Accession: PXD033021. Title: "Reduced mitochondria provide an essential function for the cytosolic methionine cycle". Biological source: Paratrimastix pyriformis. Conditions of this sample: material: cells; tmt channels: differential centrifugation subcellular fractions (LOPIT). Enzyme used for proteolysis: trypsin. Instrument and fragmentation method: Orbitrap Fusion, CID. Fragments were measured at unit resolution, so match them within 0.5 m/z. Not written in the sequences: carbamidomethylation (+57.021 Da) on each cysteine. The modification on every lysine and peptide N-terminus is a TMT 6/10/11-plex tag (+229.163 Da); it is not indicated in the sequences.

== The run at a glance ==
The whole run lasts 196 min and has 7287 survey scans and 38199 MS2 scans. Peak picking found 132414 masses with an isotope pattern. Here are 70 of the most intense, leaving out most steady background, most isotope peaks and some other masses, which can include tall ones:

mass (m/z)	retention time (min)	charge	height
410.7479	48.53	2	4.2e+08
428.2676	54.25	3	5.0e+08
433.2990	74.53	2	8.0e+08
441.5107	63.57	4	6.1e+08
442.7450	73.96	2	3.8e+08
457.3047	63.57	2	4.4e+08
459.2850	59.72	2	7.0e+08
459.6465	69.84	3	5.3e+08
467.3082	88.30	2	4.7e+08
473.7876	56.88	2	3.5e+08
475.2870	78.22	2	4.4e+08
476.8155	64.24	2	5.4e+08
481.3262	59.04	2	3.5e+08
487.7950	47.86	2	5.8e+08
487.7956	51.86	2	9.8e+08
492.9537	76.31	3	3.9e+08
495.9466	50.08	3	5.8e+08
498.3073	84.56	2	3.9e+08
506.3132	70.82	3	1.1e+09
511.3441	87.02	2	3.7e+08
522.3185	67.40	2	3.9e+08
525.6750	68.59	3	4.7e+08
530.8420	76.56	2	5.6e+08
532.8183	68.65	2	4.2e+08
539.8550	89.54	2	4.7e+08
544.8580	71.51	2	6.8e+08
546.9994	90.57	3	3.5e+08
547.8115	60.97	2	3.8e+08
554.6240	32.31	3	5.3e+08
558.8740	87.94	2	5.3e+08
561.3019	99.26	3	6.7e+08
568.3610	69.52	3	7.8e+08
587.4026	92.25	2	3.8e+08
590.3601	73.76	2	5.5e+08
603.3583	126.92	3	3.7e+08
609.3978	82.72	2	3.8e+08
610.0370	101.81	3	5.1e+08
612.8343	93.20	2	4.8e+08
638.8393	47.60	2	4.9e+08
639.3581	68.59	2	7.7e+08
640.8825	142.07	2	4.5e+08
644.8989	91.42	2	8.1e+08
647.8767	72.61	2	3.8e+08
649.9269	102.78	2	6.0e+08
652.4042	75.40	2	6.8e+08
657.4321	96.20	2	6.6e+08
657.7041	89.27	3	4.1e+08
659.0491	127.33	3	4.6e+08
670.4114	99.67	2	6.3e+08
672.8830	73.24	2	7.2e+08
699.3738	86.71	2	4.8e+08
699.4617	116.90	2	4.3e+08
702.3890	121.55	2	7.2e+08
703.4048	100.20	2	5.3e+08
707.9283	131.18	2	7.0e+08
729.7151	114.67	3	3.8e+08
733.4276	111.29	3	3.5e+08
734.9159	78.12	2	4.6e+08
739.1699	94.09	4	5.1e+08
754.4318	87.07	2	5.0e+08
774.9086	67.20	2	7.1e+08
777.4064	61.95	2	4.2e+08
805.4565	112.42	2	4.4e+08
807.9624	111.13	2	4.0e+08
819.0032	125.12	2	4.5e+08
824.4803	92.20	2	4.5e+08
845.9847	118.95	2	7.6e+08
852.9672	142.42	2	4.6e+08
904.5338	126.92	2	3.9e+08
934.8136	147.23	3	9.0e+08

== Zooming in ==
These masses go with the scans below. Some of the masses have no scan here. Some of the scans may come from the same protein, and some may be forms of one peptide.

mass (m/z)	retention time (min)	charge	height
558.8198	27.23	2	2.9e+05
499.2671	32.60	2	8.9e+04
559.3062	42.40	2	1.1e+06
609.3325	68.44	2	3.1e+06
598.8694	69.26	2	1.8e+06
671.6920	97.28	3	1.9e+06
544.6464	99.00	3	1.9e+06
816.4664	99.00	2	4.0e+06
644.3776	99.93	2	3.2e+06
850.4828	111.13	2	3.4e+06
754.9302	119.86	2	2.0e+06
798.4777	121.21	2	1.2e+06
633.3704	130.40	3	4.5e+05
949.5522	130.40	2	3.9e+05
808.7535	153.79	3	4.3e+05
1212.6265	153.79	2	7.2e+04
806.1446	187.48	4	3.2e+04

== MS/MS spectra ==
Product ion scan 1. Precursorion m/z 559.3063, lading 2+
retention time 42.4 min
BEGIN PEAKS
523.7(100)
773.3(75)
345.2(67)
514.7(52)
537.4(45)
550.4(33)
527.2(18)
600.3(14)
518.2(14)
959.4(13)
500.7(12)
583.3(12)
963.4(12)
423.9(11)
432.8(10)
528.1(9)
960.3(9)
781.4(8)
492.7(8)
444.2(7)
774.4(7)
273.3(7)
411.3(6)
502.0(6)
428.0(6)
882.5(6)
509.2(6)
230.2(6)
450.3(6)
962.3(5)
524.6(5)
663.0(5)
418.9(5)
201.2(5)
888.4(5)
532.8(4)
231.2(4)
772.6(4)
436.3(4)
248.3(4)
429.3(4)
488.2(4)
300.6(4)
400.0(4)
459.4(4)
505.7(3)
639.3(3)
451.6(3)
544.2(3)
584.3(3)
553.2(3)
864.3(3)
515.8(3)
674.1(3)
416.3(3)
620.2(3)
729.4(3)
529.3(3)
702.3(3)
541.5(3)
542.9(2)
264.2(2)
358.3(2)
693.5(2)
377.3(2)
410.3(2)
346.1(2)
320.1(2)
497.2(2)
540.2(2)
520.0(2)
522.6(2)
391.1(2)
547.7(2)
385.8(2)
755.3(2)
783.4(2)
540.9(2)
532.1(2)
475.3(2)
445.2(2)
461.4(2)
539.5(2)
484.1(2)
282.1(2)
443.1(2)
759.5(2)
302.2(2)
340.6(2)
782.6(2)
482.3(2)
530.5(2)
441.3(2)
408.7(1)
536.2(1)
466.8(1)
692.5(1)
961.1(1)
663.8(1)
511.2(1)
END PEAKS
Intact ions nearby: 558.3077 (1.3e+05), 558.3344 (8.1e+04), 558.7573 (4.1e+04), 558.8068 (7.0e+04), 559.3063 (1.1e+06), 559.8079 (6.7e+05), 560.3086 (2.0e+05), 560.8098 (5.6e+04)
Best hit: not identified

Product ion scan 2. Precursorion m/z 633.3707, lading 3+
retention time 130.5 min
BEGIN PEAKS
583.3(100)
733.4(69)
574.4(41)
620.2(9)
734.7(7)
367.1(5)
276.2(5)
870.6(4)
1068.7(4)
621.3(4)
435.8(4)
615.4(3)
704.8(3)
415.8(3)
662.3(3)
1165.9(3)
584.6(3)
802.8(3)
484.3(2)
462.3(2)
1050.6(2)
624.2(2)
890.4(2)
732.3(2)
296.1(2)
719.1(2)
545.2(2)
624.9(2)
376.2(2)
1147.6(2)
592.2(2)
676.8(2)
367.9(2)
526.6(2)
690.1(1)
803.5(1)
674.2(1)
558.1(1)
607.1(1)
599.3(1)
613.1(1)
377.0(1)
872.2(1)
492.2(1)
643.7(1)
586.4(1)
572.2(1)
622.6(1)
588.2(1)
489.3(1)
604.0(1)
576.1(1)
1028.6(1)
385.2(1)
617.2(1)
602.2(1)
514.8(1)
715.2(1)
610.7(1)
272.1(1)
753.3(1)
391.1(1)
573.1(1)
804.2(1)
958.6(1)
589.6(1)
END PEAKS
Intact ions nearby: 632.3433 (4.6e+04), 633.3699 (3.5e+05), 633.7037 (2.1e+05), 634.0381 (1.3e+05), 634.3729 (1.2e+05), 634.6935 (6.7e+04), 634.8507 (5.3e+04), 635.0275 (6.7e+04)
Best hit: AFTALPPTPVVLADTR (prob. 0.98)
Fragment matches:
276.2 y2+
462.3 y4+
870.6 y8+
435.8 y8++
1068.7 y10+
1165.9 y11+
583.3 y11++
620.2 b4+
733.4 b5+
719.1 b12++
1050.6 y10-H2O+
574.4 y11-H2O++
621.3 b4+ 13C

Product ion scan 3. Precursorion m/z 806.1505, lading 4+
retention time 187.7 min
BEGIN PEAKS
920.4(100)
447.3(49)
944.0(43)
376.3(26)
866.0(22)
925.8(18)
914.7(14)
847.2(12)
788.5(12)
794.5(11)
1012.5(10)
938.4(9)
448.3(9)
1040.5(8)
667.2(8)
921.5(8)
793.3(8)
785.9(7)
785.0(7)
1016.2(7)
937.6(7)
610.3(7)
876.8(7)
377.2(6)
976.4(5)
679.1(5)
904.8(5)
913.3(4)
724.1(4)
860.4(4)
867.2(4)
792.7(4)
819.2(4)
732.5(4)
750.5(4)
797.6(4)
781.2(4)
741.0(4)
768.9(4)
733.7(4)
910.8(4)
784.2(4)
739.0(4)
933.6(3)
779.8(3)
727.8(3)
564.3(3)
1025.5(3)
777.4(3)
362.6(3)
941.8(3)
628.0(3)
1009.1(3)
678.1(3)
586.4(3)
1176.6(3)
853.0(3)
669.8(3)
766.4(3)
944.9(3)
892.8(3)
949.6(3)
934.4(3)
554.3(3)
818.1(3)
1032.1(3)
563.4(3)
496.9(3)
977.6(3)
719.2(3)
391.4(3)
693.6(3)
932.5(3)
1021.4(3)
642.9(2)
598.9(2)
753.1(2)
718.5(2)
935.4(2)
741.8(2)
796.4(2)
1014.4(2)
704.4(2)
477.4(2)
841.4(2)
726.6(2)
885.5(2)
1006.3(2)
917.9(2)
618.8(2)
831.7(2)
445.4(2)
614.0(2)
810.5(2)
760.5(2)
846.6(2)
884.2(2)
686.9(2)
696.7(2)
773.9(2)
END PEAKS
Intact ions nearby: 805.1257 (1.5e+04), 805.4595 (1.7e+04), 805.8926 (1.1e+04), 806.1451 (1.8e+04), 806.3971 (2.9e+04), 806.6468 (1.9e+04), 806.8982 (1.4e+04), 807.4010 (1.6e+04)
Best hit: no reliable match

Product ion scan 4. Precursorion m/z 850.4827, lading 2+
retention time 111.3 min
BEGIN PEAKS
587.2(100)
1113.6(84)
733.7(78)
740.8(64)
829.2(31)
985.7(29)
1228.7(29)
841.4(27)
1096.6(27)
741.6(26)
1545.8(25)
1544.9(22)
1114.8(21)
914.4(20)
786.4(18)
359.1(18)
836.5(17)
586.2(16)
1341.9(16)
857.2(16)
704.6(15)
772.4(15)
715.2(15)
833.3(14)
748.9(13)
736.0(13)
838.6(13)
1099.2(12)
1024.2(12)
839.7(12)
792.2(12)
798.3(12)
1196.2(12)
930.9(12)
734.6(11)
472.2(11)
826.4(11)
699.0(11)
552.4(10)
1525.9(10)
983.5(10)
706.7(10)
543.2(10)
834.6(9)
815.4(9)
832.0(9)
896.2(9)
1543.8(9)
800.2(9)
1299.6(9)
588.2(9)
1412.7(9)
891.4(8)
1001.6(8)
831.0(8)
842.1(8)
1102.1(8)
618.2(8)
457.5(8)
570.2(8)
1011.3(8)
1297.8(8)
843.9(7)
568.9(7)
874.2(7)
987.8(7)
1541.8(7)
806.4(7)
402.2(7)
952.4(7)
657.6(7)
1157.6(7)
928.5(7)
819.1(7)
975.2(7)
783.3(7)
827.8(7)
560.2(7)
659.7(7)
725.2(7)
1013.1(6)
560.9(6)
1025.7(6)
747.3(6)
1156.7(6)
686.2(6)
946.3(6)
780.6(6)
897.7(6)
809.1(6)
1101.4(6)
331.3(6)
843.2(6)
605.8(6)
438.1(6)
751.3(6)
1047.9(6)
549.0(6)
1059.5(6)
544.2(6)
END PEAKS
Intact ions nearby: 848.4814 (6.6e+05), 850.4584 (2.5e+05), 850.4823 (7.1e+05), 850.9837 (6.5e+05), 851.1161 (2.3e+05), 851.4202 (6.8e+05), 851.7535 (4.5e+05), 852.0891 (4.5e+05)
Best hit: ELDQGAASIGQLIR (prob. 0.99)
Fragment matches:
586.2 y5+
786.4 y7+
857.2 y8+
928.5 y9+
985.7 y10+
1113.6 y11+
1228.7 y12+
1341.9 y13+
359.1 b1+
472.2 b2+
587.2 b3+
715.2 b4+
772.4 b5+
914.4 b7+
1001.6 b8+
1299.6 b11+
1412.7 b12+
1525.9 b13+
826.4 b6-NH3+
983.5 b8-H2O+
331.3 a1+
815.4 a6+
1096.6 b9-H2O+ or y11-NH3+
841.4 precursor-H2O++
588.2 b3+ 13C
1114.8 y11+ 13C

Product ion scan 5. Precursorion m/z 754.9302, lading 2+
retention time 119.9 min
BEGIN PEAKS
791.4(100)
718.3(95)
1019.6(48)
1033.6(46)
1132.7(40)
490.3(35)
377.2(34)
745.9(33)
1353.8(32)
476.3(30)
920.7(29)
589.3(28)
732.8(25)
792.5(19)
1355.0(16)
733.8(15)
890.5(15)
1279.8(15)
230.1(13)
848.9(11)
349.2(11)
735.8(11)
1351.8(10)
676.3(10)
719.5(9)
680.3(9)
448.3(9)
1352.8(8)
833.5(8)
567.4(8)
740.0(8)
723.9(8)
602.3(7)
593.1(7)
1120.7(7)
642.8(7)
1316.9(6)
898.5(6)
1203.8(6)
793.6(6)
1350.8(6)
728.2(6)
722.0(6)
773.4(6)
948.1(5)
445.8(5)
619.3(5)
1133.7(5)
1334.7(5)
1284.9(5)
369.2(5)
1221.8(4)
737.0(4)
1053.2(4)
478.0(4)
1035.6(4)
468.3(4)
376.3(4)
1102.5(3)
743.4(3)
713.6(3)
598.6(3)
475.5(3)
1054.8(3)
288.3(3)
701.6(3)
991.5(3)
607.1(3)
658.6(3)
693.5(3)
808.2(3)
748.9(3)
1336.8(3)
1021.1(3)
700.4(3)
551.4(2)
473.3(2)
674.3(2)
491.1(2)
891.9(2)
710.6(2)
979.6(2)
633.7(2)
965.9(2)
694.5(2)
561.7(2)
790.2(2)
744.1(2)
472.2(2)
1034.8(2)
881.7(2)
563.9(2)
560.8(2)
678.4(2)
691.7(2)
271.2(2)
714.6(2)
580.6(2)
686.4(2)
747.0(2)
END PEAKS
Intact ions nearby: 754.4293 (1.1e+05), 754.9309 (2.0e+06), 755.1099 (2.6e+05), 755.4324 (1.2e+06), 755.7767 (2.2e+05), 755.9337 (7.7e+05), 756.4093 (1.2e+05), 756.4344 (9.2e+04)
Best hit: FVLSDVETTLR (prob. 0.99)
Fragment matches:
288.3 y2+
490.3 y4+
619.3 y5+
718.3 y6+
833.5 y7+
920.7 y8+
1033.6 y9+
1132.7 y10+
377.2 b1+
476.3 b2+
589.3 b3+
676.3 b4+
791.4 b5+
890.5 b6+
1019.6 b7+
1120.7 b8+
1221.8 b9+
1334.7 b10+
271.2 y2-NH3+
472.2 y4-H2O+
473.3 y4-NH3+
602.3 y5-NH3+
700.4 y6-H2O+
773.4 b5-H2O+
1102.5 b8-H2O+
1203.8 b9-H2O+
349.2 a1+
448.3 a2+
745.9 precursor-H2O++
491.1 y4+ 13C
719.5 y6+ 13C
792.5 b5+ 13C
1034.8 y9+ 13C
1133.7 y10+ 13C

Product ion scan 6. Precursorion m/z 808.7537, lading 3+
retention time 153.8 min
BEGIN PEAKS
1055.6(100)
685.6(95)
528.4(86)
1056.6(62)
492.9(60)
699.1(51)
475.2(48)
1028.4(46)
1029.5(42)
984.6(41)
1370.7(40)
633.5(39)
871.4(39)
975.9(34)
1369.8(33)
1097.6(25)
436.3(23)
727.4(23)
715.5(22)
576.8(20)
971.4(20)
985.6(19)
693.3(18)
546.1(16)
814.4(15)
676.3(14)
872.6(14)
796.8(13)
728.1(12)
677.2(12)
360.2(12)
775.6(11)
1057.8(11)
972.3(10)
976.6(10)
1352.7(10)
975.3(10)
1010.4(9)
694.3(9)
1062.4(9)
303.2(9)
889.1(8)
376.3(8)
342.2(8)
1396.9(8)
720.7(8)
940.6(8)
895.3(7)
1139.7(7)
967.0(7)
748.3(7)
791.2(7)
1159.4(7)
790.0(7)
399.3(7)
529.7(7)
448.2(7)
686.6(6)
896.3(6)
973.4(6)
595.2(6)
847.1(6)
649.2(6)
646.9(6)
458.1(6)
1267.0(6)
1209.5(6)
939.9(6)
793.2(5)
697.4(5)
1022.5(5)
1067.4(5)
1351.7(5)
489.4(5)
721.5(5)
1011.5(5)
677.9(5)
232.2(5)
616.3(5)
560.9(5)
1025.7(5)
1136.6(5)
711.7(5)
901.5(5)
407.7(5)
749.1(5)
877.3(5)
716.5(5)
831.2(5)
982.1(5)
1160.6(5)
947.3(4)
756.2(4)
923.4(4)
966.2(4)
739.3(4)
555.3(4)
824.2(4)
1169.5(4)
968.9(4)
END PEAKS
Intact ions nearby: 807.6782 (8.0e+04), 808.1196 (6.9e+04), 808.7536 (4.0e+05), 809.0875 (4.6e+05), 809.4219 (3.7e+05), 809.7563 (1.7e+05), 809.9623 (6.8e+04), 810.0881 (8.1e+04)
Best hit: VGTEVVGLAPLMGYDFAN(+0.98)GAGR (prob. 0.95)
Fragment matches:
232.2 y2+
303.2 y3+
360.2 y4+
475.2 y5+
546.1 y6+
693.3 y7+
971.4 y9+
1028.4 y10+
1159.4 y11+
1369.8 y13+
685.6 y13++
616.3 b4+
715.5 b5+
814.4 b6+
871.4 b7+
436.3 b7++
984.6 b8+
492.9 b8++
1055.6 b9+
576.8 b10++
633.5 b11++
1396.9 b12+
699.1 b12++
727.4 b13++
975.9 b17++
342.2 y4-H2O+
458.1 y5-NH3+
1010.4 y10-H2O+
697.4 b5-H2O+
676.3 y7-NH3+ or y13-H2O++
694.3 y7+ 13C
716.5 b5+ 13C
872.6 b7+ 13C
972.3 y9+ 13C
985.6 b8+ 13C
1011.5 y10-H2O+ 13C
1056.6 b9+ 13C
1160.6 y11+ 13C

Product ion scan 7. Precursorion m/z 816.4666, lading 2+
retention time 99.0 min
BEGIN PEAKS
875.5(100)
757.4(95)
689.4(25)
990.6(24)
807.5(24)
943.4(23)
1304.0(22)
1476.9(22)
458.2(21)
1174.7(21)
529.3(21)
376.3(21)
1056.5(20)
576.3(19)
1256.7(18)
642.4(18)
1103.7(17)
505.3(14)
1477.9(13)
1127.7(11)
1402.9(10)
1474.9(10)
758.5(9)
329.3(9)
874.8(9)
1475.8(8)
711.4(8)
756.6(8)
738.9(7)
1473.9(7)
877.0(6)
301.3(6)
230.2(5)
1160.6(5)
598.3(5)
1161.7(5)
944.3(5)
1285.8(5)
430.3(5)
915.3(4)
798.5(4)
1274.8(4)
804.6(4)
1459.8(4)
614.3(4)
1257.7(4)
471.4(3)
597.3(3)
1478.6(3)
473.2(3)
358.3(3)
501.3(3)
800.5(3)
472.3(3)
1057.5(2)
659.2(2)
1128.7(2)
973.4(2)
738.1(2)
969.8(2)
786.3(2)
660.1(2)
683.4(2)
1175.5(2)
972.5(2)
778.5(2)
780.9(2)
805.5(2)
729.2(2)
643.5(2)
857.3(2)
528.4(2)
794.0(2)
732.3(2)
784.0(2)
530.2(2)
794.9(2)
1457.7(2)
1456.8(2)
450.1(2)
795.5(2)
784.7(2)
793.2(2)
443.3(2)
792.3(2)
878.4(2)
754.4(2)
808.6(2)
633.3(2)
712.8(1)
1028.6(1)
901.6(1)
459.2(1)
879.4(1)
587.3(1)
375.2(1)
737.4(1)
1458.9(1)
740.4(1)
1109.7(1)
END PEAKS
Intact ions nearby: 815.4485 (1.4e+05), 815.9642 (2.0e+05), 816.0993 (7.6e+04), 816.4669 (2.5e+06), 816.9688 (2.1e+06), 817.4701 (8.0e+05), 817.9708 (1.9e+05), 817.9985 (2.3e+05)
Best hit: VEALDGELAEK (prob. 0.99)
Fragment matches:
376.3 y1+
505.3 y2+
576.3 y3+
689.4 y4+
875.5 y6+
990.6 y7+
1103.7 y8+
1174.7 y9+
1304.0 y10+
329.3 b1+
458.2 b2+
529.3 b3+
642.4 b4+
757.4 b5+
943.4 b7+
1056.5 b8+
1127.7 b9+
1256.7 b10+
358.3 y1-H2O+
800.5 y5-H2O+
972.5 y7-H2O+
973.4 y7-NH3+
1285.8 y10-H2O+
301.3 a1+
430.3 a2+
501.3 a3+
614.3 a4+
807.5 precursor-H2O++
459.2 b2+ 13C
530.2 b3+ 13C
643.5 b4+ 13C
758.5 b5+ 13C
944.3 b7+ 13C
1057.5 b8+ 13C
1128.7 b9+ 13C
1175.5 y9+ 13C
1257.7 b10+ 13C

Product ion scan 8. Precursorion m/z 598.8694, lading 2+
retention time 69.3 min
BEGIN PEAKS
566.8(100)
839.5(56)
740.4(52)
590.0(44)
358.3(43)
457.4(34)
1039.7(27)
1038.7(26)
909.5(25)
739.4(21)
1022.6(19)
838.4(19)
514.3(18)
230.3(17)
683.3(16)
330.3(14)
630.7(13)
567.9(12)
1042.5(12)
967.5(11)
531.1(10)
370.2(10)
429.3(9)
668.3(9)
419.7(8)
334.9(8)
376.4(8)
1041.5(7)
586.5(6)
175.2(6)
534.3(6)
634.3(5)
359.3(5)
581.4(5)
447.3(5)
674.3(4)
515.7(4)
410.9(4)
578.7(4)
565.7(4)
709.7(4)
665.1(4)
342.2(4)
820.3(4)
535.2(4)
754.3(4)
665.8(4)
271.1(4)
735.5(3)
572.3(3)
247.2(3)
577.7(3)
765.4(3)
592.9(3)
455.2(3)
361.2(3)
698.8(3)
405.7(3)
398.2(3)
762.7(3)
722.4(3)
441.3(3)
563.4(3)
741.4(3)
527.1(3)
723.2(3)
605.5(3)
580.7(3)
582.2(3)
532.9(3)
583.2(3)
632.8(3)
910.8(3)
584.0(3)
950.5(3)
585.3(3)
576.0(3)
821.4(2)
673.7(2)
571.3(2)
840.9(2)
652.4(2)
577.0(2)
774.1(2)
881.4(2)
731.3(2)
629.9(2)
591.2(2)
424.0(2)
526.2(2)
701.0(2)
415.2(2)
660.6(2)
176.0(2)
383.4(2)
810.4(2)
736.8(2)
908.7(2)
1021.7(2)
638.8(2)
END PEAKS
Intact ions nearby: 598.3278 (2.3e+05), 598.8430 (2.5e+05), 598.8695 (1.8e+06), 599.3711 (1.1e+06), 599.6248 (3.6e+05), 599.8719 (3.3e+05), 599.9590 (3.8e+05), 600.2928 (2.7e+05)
Best hit: QVGPGAVALR (prob. 0.99)
Fragment matches:
175.2 y1+
683.3 y7+
740.4 y8+
839.5 y9+
358.3 b1+
457.4 b2+
514.3 b3+
668.3 b5+
739.4 b6+
838.4 b7+
909.5 b8+
1022.6 b9+
271.1 y2-NH3+
330.3 a1+
429.3 a2+
590.0 precursor-H2O++
741.4 y8+ 13C

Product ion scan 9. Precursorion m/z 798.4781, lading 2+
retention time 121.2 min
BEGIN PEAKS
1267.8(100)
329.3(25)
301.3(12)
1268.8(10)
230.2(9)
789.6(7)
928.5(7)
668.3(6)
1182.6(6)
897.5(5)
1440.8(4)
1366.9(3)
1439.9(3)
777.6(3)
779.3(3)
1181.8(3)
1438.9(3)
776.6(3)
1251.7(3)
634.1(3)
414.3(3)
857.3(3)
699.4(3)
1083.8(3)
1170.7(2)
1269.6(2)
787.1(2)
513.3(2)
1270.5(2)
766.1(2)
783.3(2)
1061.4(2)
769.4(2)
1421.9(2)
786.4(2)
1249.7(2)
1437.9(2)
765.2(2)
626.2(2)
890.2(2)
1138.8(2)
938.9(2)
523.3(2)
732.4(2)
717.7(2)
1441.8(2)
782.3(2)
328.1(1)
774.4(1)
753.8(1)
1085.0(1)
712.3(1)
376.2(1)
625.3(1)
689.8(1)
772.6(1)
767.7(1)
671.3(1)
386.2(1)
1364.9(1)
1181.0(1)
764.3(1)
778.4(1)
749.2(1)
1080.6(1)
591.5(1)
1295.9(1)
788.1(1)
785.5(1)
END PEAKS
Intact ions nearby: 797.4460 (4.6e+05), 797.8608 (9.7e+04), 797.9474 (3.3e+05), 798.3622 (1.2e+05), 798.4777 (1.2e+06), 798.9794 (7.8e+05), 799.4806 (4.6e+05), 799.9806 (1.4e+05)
Best hit: no peptide assigned

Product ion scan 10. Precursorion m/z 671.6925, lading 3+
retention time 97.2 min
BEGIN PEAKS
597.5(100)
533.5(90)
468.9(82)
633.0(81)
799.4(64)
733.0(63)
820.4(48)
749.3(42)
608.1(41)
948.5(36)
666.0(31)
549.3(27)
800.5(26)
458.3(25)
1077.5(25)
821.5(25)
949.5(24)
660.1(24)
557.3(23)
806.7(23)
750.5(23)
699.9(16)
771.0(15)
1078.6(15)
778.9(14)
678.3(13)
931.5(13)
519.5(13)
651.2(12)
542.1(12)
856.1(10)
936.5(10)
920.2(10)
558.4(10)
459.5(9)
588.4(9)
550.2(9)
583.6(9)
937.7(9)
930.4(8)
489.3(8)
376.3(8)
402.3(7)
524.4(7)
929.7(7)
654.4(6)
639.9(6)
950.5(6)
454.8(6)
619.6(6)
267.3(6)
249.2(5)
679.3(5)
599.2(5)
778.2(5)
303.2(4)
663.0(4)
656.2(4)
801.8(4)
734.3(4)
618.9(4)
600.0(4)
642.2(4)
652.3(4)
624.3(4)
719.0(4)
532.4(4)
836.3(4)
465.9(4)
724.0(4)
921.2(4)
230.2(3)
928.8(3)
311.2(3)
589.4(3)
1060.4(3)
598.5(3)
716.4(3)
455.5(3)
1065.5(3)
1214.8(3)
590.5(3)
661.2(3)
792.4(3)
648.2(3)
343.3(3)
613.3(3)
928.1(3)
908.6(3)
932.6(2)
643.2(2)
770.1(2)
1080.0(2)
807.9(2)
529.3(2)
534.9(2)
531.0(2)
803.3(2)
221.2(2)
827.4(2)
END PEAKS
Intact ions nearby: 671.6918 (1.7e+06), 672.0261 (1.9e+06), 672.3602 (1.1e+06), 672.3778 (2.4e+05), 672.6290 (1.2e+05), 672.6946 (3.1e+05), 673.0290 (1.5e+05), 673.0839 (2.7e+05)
Best hit: IDVIEHEQAAEFVQR (prob. 0.99)
Fragment matches:
303.2 y2+
402.3 y3+
549.3 y4+
678.3 y5+
749.3 y6+
820.4 y7+
948.5 y8+
1077.5 y9+
608.1 y10++
778.9 y13++
519.5 y13+++
343.3 b1+
458.3 b2+
557.3 b3+
799.4 b5+
936.5 b6+
468.9 b6++
1065.5 b7+
533.5 b7++
597.5 b8++
633.0 b9++
733.0 b11++
806.7 b12++
856.1 b13++
920.2 b14++
588.4 b8-H2O++
529.3 a3+
666.0 precursor-H2O+++
459.5 b2+ 13C
550.2 y4+ 13C
558.4 b3+ 13C
679.3 y5+ 13C
750.5 y6+ 13C
800.5 b5+ 13C
821.5 y7+ 13C
949.5 y8+ 13C
1078.6 y9+ 13C

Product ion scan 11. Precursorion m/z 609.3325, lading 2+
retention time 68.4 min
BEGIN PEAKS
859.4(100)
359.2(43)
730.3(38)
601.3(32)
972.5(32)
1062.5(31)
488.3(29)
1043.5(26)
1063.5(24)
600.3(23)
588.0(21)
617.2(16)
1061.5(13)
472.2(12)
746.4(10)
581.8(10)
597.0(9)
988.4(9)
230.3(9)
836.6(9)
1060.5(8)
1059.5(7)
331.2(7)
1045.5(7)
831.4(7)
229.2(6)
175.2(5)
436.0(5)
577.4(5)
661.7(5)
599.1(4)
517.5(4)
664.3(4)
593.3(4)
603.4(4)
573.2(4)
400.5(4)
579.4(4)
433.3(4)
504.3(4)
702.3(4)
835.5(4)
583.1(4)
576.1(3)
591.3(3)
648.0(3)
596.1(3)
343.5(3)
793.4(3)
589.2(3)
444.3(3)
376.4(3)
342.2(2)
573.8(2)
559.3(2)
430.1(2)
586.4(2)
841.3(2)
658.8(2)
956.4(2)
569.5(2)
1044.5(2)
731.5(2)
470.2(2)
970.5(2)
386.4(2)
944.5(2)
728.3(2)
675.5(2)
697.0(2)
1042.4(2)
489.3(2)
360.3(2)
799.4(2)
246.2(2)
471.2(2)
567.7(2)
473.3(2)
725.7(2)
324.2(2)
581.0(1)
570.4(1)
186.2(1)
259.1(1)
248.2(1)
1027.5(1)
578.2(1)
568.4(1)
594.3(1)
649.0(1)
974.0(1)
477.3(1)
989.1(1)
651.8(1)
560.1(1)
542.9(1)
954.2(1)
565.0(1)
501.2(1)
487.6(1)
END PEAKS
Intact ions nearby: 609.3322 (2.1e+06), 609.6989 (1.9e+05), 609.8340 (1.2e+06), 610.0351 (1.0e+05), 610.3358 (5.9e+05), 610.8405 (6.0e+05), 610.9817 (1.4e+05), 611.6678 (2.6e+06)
Best hit: ELEEEIAR (prob. 0.99)
Fragment matches:
175.2 y1+
488.3 y4+
617.2 y5+
746.4 y6+
859.4 y7+
472.2 b2+
601.3 b3+
730.3 b4+
972.5 b6+
1043.5 b7+
342.2 y3-NH3+
331.2 a1+
444.3 a2+
831.4 a5+
359.2 y3+ or b1+
473.3 b2+ 13C
489.3 y4+ 13C
731.5 b4+ 13C
1044.5 b7+ 13C

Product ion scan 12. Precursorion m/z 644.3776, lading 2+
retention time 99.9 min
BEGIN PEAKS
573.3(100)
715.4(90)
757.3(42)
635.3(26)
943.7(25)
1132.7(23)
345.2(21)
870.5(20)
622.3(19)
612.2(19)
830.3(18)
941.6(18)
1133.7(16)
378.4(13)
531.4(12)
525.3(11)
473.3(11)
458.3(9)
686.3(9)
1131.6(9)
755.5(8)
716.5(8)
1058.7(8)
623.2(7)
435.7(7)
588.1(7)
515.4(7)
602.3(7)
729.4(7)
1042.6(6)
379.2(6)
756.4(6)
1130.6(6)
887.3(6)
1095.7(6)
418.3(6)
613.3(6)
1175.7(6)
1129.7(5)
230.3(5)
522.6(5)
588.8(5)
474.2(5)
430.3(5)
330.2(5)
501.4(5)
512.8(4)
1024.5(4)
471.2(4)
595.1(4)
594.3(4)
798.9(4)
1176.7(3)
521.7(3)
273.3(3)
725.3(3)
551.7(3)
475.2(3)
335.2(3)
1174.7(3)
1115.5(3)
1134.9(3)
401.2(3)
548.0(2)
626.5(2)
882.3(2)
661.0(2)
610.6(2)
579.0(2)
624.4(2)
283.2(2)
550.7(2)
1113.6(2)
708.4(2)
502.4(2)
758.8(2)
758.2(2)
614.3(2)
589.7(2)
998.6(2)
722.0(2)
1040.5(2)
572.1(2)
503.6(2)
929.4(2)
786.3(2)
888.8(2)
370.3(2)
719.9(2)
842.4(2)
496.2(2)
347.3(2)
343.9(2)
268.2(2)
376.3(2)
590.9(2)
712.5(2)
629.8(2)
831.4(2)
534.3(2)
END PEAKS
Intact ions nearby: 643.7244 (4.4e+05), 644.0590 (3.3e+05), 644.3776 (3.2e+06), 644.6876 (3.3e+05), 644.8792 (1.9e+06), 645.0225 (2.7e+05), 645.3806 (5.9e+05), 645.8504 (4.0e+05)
Best hit: DIDLALATAR (prob. 0.99)
Fragment matches:
347.3 y3+
418.3 y4+
531.4 y5+
602.3 y6+
715.4 y7+
830.3 y8+
943.7 y9+
345.2 b1+
458.3 b2+
573.3 b3+
686.3 b4+
757.3 b5+
870.5 b6+
941.6 b7+
1042.6 b8+
1113.6 b9+
330.2 y3-NH3+
401.2 y4-NH3+
1024.5 b8-H2O+
1095.7 b9-H2O+
430.3 a2+
635.3 precursor-H2O++
716.5 y7+ 13C
758.2 b5+ 13C
831.4 y8+ 13C

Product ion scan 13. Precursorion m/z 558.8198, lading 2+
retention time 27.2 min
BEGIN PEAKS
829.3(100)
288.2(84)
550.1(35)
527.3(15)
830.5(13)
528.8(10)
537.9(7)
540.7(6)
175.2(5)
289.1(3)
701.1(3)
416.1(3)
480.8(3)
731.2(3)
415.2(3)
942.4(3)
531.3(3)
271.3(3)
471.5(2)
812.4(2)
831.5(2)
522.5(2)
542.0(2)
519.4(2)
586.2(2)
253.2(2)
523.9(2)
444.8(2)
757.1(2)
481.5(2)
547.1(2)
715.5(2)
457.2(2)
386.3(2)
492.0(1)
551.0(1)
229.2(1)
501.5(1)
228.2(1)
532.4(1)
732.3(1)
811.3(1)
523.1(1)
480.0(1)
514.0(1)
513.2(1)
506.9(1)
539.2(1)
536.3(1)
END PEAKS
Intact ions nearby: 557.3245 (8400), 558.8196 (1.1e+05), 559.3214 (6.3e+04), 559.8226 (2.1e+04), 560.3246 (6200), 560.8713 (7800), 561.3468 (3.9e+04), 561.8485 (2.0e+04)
Best hit: RAEQDLR (prob. 0.55) / something else (prob. 0.45)
Fragment matches:
175.2 y1+
288.2 y2+
531.3 y4+
731.2 y6+
586.2 b3+
829.3 b5+
942.4 b6+
812.4 b5-NH3+
550.1 precursor-H2O++
732.3 y6+ 13C
830.5 b5+ 13C

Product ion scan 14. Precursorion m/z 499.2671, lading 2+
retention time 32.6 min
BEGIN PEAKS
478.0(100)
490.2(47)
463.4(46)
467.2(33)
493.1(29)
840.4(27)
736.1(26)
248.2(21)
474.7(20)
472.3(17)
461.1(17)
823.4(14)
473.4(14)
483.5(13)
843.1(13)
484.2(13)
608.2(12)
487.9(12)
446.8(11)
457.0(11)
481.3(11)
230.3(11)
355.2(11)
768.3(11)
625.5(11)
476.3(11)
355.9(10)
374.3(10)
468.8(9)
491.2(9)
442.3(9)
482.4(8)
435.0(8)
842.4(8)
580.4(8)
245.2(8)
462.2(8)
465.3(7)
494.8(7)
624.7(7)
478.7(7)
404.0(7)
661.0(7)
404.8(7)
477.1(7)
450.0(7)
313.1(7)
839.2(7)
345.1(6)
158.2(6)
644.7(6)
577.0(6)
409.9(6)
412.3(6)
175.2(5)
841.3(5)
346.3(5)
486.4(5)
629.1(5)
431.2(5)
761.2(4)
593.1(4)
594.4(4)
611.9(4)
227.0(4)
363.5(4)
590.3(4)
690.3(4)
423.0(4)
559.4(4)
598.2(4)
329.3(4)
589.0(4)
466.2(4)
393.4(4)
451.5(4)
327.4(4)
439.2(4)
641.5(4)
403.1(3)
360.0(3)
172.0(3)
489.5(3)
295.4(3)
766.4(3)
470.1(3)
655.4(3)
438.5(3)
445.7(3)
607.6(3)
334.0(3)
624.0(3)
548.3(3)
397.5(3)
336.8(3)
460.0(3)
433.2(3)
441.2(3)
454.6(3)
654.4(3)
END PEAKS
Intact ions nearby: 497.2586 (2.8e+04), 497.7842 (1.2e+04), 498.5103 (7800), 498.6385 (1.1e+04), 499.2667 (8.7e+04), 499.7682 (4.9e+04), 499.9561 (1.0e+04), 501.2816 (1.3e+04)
Best hit: GSSFQSR (prob. 0.55) / something else (prob. 0.45)
Fragment matches:
374.3 b2+
461.1 b3+
608.2 b4+
736.1 b5+
823.4 b6+
590.3 b4-H2O+
433.2 a3+
490.2 precursor-H2O++

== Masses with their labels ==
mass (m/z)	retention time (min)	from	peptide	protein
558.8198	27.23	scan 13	RAEQDLR (uncertain)	Structural maintenance of chromosomes protein (A0ABQ8UV10), if the peptide is right
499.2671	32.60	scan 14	GSSFQSR (uncertain)	Uncharacterized protein (A0ABQ8UPS3), if the peptide is right
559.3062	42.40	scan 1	unlabelled	-
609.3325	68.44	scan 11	ELEEEIAR	Structural maintenance of chromosomes protein (A0ABQ8UV10)
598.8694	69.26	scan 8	QVGPGAVALR	Uncharacterized protein (A0ABQ8UPS3)
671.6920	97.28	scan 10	IDVIEHEQAAEFVQR	Structural maintenance of chromosomes protein (A0ABQ8UV10)
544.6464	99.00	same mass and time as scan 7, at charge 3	VEALDGELAEK	Structural maintenance of chromosomes protein (A0ABQ8UV10)
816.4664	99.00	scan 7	VEALDGELAEK	Structural maintenance of chromosomes protein (A0ABQ8UV10)
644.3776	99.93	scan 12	DIDLALATAR	Structural maintenance of chromosomes protein (A0ABQ8UV10)
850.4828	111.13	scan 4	ELDQGAASIGQLIR	Structural maintenance of chromosomes protein (A0ABQ8UV10)
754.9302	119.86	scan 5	FVLSDVETTLR	Structural maintenance of chromosomes protein (A0ABQ8UV10)
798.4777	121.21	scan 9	unlabelled	-
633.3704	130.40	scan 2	AFTALPPTPVVLADTR	Uncharacterized protein (A0ABQ8UPS3)
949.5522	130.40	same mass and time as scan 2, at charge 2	AFTALPPTPVVLADTR	Uncharacterized protein (A0ABQ8UPS3)
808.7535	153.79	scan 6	VGTEVVGLAPLMGYDFAN(+0.98)GAGR	Uncharacterized protein (A0ABQ8UPS3)
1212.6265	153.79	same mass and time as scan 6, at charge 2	VGTEVVGLAPLMGYDFAN(+0.98)GAGR	Uncharacterized protein (A0ABQ8UPS3)
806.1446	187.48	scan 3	unlabelled	-

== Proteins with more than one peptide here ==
- Scans 2, 6 and 8: 3 peptides of Uncharacterized protein (PAPYR_4590, A0ABQ8UPS3). These scans cover residues 59-80, 93-108 and 293-302 of its 1442 residues. Scan 14 may belong here too.
- Scans 4, 5, 7, 10, 11 and 12: 6 peptides of Structural maintenance of chromosomes protein (PAPYR_1950, A0ABQ8UV10). These scans cover residues 65-75, 365-372, 661-670, 905-915, 1039-1052 and 1337-1351 of its 1380 residues. Scan 13 may belong here too.